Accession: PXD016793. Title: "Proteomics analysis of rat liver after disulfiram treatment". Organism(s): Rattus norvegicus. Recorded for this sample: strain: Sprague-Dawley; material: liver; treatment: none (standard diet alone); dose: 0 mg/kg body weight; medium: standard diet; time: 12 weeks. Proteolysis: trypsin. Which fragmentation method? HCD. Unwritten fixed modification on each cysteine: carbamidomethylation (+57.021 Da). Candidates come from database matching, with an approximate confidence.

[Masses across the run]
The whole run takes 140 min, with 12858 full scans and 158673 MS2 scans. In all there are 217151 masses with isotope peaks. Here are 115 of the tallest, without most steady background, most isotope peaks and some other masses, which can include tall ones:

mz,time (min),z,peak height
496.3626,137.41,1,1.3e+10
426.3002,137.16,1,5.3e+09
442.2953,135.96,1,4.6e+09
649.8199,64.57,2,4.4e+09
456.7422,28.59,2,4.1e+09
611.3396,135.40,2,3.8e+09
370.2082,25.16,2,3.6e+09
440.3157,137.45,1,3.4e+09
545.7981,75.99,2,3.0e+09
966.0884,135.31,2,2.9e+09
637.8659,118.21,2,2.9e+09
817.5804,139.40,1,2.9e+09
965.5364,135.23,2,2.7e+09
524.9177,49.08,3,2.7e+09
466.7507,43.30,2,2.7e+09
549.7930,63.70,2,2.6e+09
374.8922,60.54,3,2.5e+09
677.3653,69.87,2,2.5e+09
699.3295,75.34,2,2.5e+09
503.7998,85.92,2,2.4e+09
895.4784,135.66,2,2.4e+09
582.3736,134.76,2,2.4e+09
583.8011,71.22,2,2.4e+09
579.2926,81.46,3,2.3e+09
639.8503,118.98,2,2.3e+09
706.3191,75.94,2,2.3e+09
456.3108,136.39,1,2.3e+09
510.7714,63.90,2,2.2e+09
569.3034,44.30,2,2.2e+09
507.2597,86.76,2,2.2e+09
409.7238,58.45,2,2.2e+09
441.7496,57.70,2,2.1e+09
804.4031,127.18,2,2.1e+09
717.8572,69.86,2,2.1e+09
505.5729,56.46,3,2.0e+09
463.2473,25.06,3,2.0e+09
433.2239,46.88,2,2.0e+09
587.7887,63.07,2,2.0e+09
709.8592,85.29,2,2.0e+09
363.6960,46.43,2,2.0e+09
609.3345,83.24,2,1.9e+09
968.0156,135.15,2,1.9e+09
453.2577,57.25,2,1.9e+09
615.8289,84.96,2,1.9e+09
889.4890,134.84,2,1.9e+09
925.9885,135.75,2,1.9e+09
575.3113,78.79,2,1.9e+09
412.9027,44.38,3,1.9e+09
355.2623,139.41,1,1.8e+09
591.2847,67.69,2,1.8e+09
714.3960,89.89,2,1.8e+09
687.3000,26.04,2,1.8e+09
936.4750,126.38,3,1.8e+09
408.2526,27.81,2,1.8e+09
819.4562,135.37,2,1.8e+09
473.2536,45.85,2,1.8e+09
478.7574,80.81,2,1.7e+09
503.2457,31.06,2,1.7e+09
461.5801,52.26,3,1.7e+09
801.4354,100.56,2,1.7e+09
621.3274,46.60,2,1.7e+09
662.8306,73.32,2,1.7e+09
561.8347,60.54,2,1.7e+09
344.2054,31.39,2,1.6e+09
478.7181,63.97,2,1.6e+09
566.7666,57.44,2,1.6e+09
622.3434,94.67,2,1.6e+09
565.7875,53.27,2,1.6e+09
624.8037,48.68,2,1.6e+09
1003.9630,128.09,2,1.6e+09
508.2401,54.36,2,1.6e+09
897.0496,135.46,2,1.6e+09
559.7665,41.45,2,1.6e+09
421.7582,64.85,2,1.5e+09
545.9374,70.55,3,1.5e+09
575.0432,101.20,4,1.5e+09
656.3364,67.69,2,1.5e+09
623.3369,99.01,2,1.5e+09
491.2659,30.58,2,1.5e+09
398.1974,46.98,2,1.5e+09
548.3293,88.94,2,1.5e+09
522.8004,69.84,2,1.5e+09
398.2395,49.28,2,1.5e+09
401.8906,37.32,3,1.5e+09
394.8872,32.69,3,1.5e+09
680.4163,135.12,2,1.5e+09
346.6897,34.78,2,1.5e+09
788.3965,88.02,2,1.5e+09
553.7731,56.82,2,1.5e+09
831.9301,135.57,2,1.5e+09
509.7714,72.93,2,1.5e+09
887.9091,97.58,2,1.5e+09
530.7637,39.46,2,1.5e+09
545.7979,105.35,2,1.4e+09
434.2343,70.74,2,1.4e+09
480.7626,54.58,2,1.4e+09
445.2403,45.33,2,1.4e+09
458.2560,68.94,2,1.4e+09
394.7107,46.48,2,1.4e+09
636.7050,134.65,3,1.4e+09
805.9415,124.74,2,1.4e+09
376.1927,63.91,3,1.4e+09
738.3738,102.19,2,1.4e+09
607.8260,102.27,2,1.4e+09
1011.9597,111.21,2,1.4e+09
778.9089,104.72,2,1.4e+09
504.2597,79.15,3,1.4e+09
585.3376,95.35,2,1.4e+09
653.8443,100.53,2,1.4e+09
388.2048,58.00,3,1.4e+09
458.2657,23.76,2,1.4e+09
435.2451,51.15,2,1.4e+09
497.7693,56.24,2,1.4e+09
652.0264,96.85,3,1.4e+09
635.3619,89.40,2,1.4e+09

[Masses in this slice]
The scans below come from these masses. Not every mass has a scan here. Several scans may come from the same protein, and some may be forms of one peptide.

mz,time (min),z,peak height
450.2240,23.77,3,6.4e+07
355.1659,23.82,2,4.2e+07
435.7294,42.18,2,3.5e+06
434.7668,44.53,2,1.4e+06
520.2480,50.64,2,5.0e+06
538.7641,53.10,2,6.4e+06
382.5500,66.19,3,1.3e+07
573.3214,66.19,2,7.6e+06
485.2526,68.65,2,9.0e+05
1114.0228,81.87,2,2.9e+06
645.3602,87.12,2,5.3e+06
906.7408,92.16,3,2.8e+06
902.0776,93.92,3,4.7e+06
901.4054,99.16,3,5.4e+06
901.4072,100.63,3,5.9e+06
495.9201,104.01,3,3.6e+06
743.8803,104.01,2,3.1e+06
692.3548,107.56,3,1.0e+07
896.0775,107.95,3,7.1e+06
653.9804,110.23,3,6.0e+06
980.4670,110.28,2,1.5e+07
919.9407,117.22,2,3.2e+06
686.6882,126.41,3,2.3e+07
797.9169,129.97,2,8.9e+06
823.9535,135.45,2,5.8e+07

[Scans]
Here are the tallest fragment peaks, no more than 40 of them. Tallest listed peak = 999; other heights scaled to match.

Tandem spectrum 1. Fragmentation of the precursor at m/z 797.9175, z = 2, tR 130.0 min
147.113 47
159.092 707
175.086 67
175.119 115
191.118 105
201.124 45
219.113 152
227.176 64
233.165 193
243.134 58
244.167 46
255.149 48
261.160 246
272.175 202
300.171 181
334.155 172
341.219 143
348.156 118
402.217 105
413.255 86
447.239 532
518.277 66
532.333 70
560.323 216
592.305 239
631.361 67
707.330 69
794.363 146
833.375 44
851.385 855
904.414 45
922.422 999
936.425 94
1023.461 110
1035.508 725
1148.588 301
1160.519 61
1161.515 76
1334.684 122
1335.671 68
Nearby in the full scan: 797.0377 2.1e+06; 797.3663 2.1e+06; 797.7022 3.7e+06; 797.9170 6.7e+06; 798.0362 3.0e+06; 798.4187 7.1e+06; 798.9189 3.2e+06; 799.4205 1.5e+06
Call: IFWLLAGSDSQTTR (0.99)
Fragment annotation: imm(W) (159.092) | y1 (175.119) | internal LL (227.176) | a2 (233.165) | b2 (261.160) | internal WL-28 (272.175) | internal WL (300.171) | internal FW (334.155) | internal WLL (413.255) | b3 (447.239) | b4 (560.323) | y5 (592.305) | y6 (707.330) | y7 (794.363) | y8-18 (833.375) | y8 (851.385) | y9-18 (904.414) | y9 (922.422) | y10 (1035.508) | y11 (1148.588)

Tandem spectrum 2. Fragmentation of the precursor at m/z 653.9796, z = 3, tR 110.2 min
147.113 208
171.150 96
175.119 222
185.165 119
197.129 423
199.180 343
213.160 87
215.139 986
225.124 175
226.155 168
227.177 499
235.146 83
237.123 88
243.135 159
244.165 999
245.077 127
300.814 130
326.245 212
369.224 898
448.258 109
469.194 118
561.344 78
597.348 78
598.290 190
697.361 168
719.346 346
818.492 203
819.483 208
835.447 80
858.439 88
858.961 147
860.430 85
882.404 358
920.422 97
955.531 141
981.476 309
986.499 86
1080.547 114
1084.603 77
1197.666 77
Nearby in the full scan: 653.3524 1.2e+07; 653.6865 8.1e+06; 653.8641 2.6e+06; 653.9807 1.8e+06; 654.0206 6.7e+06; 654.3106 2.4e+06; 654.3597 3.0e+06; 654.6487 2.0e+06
Call: VLGNNFYEYYVNDPPR (0.90)
Fragment annotation: y1 (175.119) | a2 (185.165) | b2 (213.160) | y3 (369.224) | y5 (598.290) | y6 (697.361) | y7 (860.430) | b8-17 (920.422)

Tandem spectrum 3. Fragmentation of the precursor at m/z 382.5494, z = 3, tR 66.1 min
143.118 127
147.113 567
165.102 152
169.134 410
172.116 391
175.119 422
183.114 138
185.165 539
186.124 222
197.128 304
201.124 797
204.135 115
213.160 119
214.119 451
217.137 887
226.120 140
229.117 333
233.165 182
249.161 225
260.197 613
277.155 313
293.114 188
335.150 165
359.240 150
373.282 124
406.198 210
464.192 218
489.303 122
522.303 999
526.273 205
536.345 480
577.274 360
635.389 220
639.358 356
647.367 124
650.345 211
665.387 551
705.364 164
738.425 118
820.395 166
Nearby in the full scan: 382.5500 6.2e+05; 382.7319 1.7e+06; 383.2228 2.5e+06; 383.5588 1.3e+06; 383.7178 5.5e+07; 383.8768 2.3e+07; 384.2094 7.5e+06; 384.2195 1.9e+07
Call: IVLDKLECR (0.99)
Fragment annotation: y1 (175.119) | a2 (185.165) | b2 (213.160) | y2 (335.150) | y3 (464.192) | y4 (577.274) | y5 (705.364) | y6 (820.395)

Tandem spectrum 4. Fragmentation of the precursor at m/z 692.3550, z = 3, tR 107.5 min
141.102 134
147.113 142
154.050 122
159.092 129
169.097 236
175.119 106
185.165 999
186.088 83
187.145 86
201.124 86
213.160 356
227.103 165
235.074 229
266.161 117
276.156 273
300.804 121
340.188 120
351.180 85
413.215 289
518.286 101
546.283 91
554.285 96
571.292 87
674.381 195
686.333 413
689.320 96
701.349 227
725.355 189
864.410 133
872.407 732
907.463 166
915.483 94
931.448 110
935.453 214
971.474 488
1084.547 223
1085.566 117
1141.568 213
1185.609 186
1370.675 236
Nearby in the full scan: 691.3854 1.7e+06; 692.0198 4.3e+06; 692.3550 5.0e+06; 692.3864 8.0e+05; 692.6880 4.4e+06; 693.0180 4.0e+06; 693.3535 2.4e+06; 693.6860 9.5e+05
Call: VLSM(+15.99)TGVGQTLVWCLHKE via the M+1 peak (0.99)
Fragment annotation: imm(W) (159.092) | a2 (185.165) | internal GQ (186.088) | internal LS (201.124) | b2 (213.160) | internal SM(+15.99) (235.074) | internal HK (266.161) | y2 (276.156) | y3 (413.215) | y5 (686.333) | y6 (872.407) | y16^2 (931.448) | y7 (971.474) | y8 (1084.547) | b11-18 (1085.566) | y9 (1185.609) | y11 (1370.675)

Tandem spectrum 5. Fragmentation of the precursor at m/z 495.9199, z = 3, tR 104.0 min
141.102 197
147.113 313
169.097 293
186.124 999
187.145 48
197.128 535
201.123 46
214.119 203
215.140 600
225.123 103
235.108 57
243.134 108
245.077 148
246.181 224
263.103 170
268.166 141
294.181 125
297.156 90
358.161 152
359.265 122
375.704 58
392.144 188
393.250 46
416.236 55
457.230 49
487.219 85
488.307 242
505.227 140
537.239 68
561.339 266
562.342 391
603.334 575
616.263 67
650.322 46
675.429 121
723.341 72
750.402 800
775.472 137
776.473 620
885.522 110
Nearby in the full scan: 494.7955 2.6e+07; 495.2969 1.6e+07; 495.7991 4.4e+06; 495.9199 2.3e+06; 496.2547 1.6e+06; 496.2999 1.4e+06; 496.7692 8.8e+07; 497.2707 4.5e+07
Call: HDLNGLIDQAFSR (0.90)
Fragment annotation: b5 (537.239) | b6 (650.322) | y6 (723.341)
Likely interfering peptide: ELFDELVK (2+, m/z 496.77): y1 (147.113) | b2 (243.134) | y2 (246.181) | y3 (359.265) | y4 (488.307) | b4 (505.227) | y5 (603.334) | y6 (750.402)

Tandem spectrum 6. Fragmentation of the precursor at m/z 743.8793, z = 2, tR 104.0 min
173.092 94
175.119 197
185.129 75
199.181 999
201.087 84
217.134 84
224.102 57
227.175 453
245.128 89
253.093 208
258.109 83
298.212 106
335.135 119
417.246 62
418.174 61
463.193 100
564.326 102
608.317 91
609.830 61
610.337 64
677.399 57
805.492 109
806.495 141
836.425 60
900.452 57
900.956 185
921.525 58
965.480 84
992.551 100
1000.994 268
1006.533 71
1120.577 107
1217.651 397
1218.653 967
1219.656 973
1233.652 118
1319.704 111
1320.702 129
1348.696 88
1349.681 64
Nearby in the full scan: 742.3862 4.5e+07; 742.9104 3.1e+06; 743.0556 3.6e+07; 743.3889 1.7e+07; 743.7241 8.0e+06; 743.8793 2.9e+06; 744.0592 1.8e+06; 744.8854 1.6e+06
Call: HDLNGLIDQAFSR via the M+1 peak (0.99)
Fragment annotation: y1 (175.119) | y2-17 (245.128) | b2 (253.093) | b4-17 (463.193) | y5 (608.317) | y7 (836.425) | y9 (1006.533) | y10 (1120.577) | y11 (1233.652) | y12 (1348.696)

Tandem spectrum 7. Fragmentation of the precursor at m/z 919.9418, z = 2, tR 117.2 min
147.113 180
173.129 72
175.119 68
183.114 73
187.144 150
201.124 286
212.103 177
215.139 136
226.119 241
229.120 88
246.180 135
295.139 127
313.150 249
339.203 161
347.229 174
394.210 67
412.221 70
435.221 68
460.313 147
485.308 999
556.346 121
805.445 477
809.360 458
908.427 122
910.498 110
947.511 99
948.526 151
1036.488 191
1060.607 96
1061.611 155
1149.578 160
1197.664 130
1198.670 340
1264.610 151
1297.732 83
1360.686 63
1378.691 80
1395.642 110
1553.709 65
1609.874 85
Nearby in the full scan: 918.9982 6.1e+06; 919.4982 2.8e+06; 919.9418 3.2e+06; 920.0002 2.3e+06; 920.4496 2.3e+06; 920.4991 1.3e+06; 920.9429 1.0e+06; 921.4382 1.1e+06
Call: TLASAMDIQVPYNMER (0.99)
Fragment annotation: y1 (175.119) | a2 (187.144) | b2 (215.139) | y6 (809.360) | y7 (908.427) | y8 (1036.488) | y9 (1149.578) | y10 (1264.610) | y11 (1395.642) | y13 (1553.709)
Likely interfering peptide: EVPNTVHLMQLDITVK (2+, m/z 919.00): y1 (147.113) | b2 (229.120) | y2 (246.180) | y3 (347.229) | y4 (460.313) | y9 (1060.607) | y10 (1197.664)

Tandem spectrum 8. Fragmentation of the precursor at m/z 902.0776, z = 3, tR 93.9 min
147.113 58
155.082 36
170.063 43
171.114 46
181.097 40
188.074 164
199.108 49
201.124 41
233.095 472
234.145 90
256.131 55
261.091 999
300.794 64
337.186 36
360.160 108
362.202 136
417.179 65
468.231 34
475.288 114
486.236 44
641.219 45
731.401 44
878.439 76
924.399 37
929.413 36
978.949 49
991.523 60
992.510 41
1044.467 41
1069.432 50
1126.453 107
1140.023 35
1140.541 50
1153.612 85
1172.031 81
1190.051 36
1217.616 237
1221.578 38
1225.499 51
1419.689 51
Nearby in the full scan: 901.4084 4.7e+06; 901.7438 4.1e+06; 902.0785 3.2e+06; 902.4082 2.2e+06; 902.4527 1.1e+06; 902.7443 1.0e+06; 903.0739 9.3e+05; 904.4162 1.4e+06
Call: MEVGPTMVGDEHSDPELM(+15.99)QQLGASK via the M+2 peak (0.99)
Fragment annotation: y1 (147.113) | internal GP (155.082) | internal LG (171.114) | internal PT-18 (181.097) | internal PT (199.108) | a2 (233.095) | y2 (234.145) | internal GPT (256.131) | b2 (261.091) | b3 (360.160) | y4 (362.202) | b4 (417.179) | y5 (475.288) | internal PTMVG (486.236) | y7 (731.401) | y8 (878.439) | y17^2 (929.413) | y18^2 (978.949) | y9 (991.523) | y19^2 (1044.467) | y11-64 (1153.612) | y22^2 (1172.031) | y11 (1217.616) | y23^2 (1221.578) | y13 (1419.689)

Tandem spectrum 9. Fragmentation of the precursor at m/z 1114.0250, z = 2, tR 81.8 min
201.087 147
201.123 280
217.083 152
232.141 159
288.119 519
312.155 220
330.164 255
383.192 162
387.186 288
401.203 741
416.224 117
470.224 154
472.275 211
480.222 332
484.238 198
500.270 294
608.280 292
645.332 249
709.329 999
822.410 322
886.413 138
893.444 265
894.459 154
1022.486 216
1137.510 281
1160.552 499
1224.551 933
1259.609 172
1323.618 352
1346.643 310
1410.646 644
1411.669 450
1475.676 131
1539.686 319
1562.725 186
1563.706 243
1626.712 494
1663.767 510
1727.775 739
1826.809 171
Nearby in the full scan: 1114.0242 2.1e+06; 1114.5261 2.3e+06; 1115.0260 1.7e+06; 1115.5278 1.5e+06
Call: LSEAVTSESVSDEAITQTM(+15.99)GR (0.99)
Fragment annotation: internal EA (201.087) | b2 (201.123) | internal SE (217.083) | y2 (232.141) | internal SEA (288.119) | b3-18 (312.155) | b3 (330.164) | b4-18 (383.192) | internal SEAV (387.186) | b4 (401.203) | y4-64 (416.224) | a5 (472.275) | y4 (480.222) | b5 (500.270) | y5 (608.280) | y6-64 (645.332) | y6 (709.329) | y7 (822.410) | b9-18 (886.413) | y8 (893.444) | y9 (1022.486) | y10 (1137.510) | y11-64 (1160.552) | y11 (1224.551) | y12 (1323.618) | y13-64 (1346.643) | y13 (1410.646) | y14 (1539.686) | y15-64 (1562.725) | y15 (1626.712) | y16-64 (1663.767) | y16 (1727.775)

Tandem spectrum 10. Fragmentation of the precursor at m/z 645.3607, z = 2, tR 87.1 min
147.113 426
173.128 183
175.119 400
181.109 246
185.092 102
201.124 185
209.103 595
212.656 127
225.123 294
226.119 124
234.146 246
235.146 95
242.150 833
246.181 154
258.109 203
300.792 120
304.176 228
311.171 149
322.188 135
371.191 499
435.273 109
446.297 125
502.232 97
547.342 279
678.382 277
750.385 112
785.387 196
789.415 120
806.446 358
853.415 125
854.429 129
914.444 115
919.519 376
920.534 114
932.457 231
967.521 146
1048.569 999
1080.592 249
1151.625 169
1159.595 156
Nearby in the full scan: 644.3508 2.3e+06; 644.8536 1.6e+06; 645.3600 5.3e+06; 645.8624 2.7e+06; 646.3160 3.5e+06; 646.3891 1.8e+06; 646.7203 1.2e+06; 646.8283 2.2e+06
Call: IQELQMTTVVK (0.99)
Fragment annotation: y1 (147.113) | internal TV-28 (173.128) | internal TV (201.124) | b2-17 (225.123) | b2 (242.150) | y2 (246.181) | internal QE (258.109) | b3 (371.191) | y4 (446.297) | internal ELQM (502.232) | y5 (547.342) | y6 (678.382) | y7-17 (789.415) | y7 (806.446) | y8 (919.519) | y9 (1048.569) | y10-17 (1159.595)

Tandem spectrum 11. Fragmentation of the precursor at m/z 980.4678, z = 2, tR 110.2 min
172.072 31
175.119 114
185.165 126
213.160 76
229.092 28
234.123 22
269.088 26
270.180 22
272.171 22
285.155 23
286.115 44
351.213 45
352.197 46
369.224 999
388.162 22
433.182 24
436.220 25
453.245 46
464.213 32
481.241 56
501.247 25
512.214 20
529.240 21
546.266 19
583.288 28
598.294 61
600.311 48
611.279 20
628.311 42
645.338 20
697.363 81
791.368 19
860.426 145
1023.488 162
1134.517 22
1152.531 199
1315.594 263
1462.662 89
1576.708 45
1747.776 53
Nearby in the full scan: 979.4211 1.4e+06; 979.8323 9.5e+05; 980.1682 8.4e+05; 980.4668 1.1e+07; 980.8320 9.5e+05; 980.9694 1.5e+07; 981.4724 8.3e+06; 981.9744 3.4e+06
Same neutral mass as scan 2, at another charge and at about the same time. Shared peaks include that scan's b2, y1, y3, y5, y6 and y7.
Call: VLGNNFYEYYVNDPPR (0.99)
Fragment annotation: internal GN (172.072) | y1 (175.119) | a2 (185.165) | b2 (213.160) | internal NN (229.092) | b3 (270.180) | y2 (272.171) | internal LGN (285.155) | internal GNN (286.115) | y3-18 (351.213) | y3-17 (352.197) | y3 (369.224) | internal GNNF (433.182) | b5-17 (481.241) | y5 (598.294) | b6-17 (628.311) | b6 (645.338) | y6 (697.363) | b7-17 (791.368) | y7 (860.426) | y8 (1023.488) | y9-18 (1134.517) | y9 (1152.531) | y10 (1315.594) | y11 (1462.662) | y12 (1576.708) | y14 (1747.776)

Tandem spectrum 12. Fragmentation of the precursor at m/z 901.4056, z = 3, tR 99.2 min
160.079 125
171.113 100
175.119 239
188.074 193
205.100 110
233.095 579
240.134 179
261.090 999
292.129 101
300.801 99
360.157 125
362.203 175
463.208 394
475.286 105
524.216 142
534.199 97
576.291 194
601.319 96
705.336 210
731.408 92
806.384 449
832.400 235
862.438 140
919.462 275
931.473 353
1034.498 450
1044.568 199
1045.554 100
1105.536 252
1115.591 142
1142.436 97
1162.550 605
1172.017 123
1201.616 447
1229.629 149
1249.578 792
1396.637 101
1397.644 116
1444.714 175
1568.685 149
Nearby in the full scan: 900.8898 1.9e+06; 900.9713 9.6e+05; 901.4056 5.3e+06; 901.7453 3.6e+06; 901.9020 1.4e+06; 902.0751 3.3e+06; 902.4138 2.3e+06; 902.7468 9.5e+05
Call: MEVGPTM(+15.99)VGDEHSDPELMQQLGASK (0.90)
Fragment annotation: a2 (233.095) | b2 (261.090) | b3 (360.157) | y4 (362.203) | y5 (475.286) | y11^2 (601.319) | y7 (731.408) | y8 (862.438) | y22^2 (1172.017) | y11 (1201.616)

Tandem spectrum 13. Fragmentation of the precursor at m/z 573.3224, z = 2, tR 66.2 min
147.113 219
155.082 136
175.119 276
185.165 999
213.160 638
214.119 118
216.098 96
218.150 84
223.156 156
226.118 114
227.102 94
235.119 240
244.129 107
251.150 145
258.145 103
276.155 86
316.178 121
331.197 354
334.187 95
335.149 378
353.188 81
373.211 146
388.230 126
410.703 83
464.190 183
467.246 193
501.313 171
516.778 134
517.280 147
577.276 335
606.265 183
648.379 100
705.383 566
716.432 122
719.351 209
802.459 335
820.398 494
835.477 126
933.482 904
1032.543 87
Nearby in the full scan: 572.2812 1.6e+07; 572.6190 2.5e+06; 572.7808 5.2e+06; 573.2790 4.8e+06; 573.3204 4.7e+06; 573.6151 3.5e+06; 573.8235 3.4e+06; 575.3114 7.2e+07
The same neutral mass as scan 3, in a different charge state and at about the same time. The peaks in common include that scan's b2, y1, y2, y3, y4 and y6.
Call: IVLDKLECR (0.99)
Fragment annotation: y1 (175.119) | a2 (185.165) | b2 (213.160) | internal DK (244.129) | y2 (335.149) | y5^2 (353.188) | y6^2 (410.703) | y3 (464.190) | y7^2 (467.246) | y8^2 (516.778) | y8^2 iso1 (517.280) | y4 (577.276) | y6 (820.398) | y7 (933.482) | y8 (1032.543)

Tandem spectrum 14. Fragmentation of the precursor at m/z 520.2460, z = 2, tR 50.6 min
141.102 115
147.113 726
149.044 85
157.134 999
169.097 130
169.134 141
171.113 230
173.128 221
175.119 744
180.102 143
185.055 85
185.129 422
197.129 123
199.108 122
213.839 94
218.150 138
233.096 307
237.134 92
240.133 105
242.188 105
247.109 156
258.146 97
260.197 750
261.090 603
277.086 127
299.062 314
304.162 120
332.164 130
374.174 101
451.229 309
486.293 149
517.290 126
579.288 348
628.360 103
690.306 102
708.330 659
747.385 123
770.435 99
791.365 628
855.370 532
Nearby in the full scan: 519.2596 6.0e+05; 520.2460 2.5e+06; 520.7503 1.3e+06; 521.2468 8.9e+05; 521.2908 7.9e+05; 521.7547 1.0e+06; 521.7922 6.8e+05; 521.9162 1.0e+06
Call: ALM(+15.99)EQFER (0.99)
Fragment annotation: a2 (157.134) | y1 (175.119) | b2 (185.129) | y2 (304.162) | b3 (332.164) | y3 (451.229) | y4 (579.288) | y5 (708.330) | y6-64 (791.365) | y6 (855.370)

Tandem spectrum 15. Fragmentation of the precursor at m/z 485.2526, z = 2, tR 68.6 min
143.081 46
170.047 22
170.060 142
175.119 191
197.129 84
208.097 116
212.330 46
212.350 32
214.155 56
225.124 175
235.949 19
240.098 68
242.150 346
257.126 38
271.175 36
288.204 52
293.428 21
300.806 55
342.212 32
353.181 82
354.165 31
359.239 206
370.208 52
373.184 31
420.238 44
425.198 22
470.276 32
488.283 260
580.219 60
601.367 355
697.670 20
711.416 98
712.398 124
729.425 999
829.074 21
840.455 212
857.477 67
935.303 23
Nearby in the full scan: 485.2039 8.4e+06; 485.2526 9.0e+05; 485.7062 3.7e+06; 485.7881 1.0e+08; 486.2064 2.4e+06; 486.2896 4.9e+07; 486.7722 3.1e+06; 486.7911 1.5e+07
Call: (-17.03)-QQLEEALR (0.99)
Fragment annotation: y1 (175.119) | b2 (240.098) | y2-17 (271.175) | y2 (288.204) | y3-17 (342.212) | b3 (353.181) | y3 (359.239) | y4-18 (470.276) | y4 (488.283) | y6-18 (712.398) | y7-18 (840.455)

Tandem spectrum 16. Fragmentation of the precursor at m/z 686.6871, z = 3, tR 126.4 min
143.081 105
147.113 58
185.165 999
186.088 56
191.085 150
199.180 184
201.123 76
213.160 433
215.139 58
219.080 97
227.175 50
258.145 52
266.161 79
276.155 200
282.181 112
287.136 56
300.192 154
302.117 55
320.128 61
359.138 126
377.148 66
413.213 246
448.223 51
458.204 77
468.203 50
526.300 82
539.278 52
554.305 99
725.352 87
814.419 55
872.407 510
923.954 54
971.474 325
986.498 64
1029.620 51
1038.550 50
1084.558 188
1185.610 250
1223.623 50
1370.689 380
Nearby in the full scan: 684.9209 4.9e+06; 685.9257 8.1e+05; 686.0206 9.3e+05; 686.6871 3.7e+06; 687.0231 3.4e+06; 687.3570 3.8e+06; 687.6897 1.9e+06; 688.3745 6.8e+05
Call: VLSMTGVGQTLVWCLHKE (0.99)
Fragment annotation: a2 (185.165) | internal GQ (186.088) | internal SM-28 (191.085) | internal LS (201.123) | b2 (213.160) | internal TL (215.139) | internal SM (219.080) | y2-18 (258.145) | internal HK (266.161) | y2 (276.155) | b3-18 (282.181) | internal GQT (287.136) | b3 (300.192) | internal SMT-18 (302.117) | internal SMT (320.128) | internal SMTG (377.148) | y3 (413.213) | y4 (526.300) | internal CLHK (539.278) | y14^2 (814.419) | y6 (872.407) | y7 (971.474) | y8 (1084.558) | y9 (1185.610) | y11 (1370.689)

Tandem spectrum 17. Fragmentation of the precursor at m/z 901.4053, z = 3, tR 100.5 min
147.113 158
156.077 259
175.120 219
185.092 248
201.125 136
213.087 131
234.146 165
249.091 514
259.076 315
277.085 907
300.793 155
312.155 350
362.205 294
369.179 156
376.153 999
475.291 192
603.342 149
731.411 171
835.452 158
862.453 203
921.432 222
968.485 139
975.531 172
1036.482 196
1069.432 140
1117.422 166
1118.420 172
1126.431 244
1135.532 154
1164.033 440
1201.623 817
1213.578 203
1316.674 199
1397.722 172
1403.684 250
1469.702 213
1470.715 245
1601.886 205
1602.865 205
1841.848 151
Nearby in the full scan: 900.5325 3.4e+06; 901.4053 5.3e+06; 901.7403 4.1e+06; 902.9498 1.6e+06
Same precursor as scan 12. A modification may sit on another residue here, which would move the fragments between the two sites. Recurring here: scan 12's y4, y5, y7, y8 and y11.
Call: M(+15.99)EVGPTMVGDEHSDPELMQQLGASK (0.99)
Fragment annotation: y1 (147.113) | b2-64 (213.087) | y2 (234.146) | a2 (249.091) | b2-18 (259.076) | b2 (277.085) | b3-64 (312.155) | y4 (362.205) | b4-64 (369.179) | b3 (376.153) | y5 (475.291) | y6 (603.342) | y7 (731.411) | y8 (862.453) | y17^2 (921.432) | y9 (975.531) | y19^2 (1036.482) | y21^2 (1135.532) | y22^2 (1164.033) | y11 (1201.623) | y23^2 (1213.578) | y12 (1316.674) | y13 (1403.684) | y17 (1841.848)

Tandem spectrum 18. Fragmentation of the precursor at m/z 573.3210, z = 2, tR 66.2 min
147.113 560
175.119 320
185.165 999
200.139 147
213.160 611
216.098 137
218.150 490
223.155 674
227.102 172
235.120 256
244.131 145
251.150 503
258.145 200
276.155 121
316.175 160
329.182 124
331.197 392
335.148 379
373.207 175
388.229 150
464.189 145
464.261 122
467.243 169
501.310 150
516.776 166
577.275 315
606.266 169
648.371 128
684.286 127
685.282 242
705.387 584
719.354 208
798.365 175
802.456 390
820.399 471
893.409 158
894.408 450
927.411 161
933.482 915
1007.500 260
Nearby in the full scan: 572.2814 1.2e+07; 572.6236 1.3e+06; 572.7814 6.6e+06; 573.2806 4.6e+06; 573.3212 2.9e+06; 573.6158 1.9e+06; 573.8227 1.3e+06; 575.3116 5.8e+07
Same neutral mass as scan 3, in a different charge state and at about the same time. Recurring here: that scan's b2, y1, y2, y3, y4 and y6.
Call: IVLDKLECR (0.99)
Fragment annotation: y1 (175.119) | a2 (185.165) | b2 (213.160) | y2 (335.148) | y3 (464.189) | y7^2 (467.243) | y8^2 (516.776) | y4 (577.275) | y6 (820.399) | y7 (933.482)

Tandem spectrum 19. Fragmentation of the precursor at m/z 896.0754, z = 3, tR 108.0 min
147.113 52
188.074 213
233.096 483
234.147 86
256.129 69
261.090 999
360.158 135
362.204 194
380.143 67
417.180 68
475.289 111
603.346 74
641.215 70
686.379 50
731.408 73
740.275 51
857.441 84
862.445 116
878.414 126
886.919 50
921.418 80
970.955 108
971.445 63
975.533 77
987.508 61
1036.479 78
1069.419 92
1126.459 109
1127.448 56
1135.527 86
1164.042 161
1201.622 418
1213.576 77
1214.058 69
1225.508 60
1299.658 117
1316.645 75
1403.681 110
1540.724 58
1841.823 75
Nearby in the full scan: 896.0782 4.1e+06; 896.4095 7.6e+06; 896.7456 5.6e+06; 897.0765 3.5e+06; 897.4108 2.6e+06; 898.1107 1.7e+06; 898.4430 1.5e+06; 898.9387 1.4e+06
Relative to scan 17, this peptide measures about 15.99 Da lighter. Recurring here: that scan's y12, y13, y17, y17^2, y19^2, y21^2, y22^2 and y23^2. Shifted by that mass: that scan's b2 to 261.090, b3 to 360.158.
Call: MEVGPTMVGDEHSDPELMQQLGASK (0.99)
Fragment annotation: y1 (147.113) | a2 (233.096) | y2 (234.147) | internal GPT (256.129) | b2 (261.090) | b3 (360.158) | y4 (362.204) | b4 (417.180) | y5 (475.289) | y6 (603.346) | y7 (731.408) | y8 (862.445) | y17^2 (921.418) | y18^2 (970.955) | y9 (975.533) | y19^2 (1036.479) | y21^2 (1135.527) | y22^2 (1164.042) | y11 (1201.622) | y23^2 (1213.576) | y12 (1316.645) | y13 (1403.681) | y14 (1540.724) | y17 (1841.823)

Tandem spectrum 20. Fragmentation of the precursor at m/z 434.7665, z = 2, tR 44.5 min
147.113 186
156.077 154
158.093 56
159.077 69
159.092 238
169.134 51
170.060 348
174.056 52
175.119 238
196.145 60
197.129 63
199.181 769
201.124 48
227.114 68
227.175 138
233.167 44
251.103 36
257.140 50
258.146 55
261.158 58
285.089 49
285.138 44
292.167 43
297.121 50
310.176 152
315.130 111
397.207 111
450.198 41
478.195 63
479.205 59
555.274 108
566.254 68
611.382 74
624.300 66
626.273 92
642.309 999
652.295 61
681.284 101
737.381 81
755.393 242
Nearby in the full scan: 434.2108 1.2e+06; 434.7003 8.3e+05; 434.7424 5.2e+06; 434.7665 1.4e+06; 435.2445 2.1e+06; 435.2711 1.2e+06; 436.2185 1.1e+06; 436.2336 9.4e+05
Call: unassigned

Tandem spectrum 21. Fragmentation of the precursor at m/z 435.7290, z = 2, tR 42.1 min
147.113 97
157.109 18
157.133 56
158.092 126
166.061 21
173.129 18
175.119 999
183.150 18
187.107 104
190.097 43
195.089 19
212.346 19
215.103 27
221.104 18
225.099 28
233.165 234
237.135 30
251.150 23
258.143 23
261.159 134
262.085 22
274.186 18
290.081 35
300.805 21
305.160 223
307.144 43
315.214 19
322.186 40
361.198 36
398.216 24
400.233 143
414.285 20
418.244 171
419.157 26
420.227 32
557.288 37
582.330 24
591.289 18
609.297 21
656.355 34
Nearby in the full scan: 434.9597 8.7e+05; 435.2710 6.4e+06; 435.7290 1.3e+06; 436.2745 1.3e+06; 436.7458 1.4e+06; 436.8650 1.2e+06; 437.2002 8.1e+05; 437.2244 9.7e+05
Call: DVVHLCK (0.90)
Fragment annotation: y1 (147.113) | a2 (187.107) | b2 (215.103) | y2 (307.144) | y3 (420.227) | y4 (557.288) | y5 (656.355)

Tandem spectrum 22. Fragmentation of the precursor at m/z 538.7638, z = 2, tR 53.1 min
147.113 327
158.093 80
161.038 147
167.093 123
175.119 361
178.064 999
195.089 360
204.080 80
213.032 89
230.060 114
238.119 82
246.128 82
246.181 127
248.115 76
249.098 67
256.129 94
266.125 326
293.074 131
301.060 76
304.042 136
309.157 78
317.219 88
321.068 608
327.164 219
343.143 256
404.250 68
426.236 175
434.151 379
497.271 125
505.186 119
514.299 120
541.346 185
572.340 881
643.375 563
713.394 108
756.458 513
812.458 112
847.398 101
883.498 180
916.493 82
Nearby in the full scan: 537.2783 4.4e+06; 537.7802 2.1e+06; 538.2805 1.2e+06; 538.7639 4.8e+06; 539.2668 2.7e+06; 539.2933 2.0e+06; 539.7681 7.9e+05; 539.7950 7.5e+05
Call: CCLAPASAVK (0.99)
Fragment annotation: y1 (147.113) | internal PAS-18 (238.119) | y2 (246.181) | internal PAS (256.129) | a2 (293.074) | y3 (317.219) | b2 (321.068) | internal APAS (327.164) | y4 (404.250) | internal PASAV (426.236) | b3 (434.151) | b4 (505.186) | y6 (572.340) | y7 (643.375) | y8 (756.458) | y9 (916.493)

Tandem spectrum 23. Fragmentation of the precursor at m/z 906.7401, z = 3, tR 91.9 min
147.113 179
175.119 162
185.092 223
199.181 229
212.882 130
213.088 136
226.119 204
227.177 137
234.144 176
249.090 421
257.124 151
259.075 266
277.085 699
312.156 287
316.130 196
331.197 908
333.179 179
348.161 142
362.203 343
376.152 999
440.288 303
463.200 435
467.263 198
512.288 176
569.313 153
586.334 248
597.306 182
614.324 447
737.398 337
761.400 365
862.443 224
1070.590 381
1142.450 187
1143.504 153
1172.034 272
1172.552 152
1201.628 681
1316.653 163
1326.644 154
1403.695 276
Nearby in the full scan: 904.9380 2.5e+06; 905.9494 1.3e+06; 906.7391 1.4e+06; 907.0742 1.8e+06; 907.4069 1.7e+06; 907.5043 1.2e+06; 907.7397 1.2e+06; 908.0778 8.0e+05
Compared with scan 12, the neutral mass is about 16.00 Da heavier. Recurring here: that scan's y4, y8, y11 and y22^2. Moved by the same mass: scan 12's b2 to 277.085, b3 to 376.152.
Call: M(+15.99)EVGPTM(+15.99)VGDEHSDPELMQQLGASK (0.90)
Fragment annotation: y1 (147.113) | b2-64 (213.088) | y2 (234.144) | a2 (249.090) | internal QQ (257.124) | b2-18 (259.075) | b2 (277.085) | b3-64 (312.156) | a3 (348.161) | y4 (362.203) | b3 (376.152) | y8 (862.443) | y22^2 (1172.034) | y11 (1201.628) | y12 (1316.653) | y13 (1403.695)

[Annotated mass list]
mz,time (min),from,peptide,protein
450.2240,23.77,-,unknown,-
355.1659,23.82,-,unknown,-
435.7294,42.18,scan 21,DVVHLCK,Thnsl2
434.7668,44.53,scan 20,unknown,-
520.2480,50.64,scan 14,ALM(+15.99)EQFER,Thnsl2
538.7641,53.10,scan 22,CCLAPASAVK,Thnsl2
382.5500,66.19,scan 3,IVLDKLECR,Gchfr
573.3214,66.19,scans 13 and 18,IVLDKLECR,Gchfr
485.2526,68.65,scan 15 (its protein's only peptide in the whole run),(-17.03)-QQLEEALR,Ccdc194 (rests on one peptide)
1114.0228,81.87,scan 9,LSEAVTSESVSDEAITQTM(+15.99)GR,Thnsl2
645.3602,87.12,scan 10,IQELQMTTVVK,Thnsl2
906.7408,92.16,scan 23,M(+15.99)EVGPTM(+15.99)VGDEHSDPELMQQLGASK,Gchfr
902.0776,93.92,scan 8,MEVGPTMVGDEHSDPELM(+15.99)QQLGASK via the M+2 peak,Gchfr
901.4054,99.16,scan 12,MEVGPTM(+15.99)VGDEHSDPELMQQLGASK,Gchfr
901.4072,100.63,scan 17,M(+15.99)EVGPTMVGDEHSDPELMQQLGASK,Gchfr
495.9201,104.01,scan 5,HDLNGLIDQAFSR,Thnsl2
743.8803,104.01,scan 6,HDLNGLIDQAFSR via the M+1 peak,Thnsl2
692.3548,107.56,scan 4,VLSM(+15.99)TGVGQTLVWCLHKE via the M+1 peak,Gchfr
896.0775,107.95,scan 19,MEVGPTMVGDEHSDPELMQQLGASK,Gchfr
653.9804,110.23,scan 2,VLGNNFYEYYVNDPPR,Gchfr
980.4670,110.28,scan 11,VLGNNFYEYYVNDPPR,Gchfr
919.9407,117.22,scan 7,TLASAMDIQVPYNMER,Thnsl2
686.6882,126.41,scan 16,VLSMTGVGQTLVWCLHKE,Gchfr
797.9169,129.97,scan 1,IFWLLAGSDSQTTR,Thnsl2
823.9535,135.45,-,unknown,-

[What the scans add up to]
- Scans 1, 5, 6, 7, 9, 10, 14, 21 and 22: 8 peptides of Threonine synthase-like 2 (Thnsl2, Q5M7T9). These scans cover residues 71-83, 88-94, 173-183, 309-346, 360-380 and 415-424 of its 485 residues.
- Scans 2, 3, 4, 8, 11, 12, 13, 16, 17, 18, 19 and 23: 4 peptides of GTP cyclohydrolase 1 feedback regulatory protein (Gchfr, P70552). These scans cover residues 12-36, 39-63 and 67-84 of its 84 residues.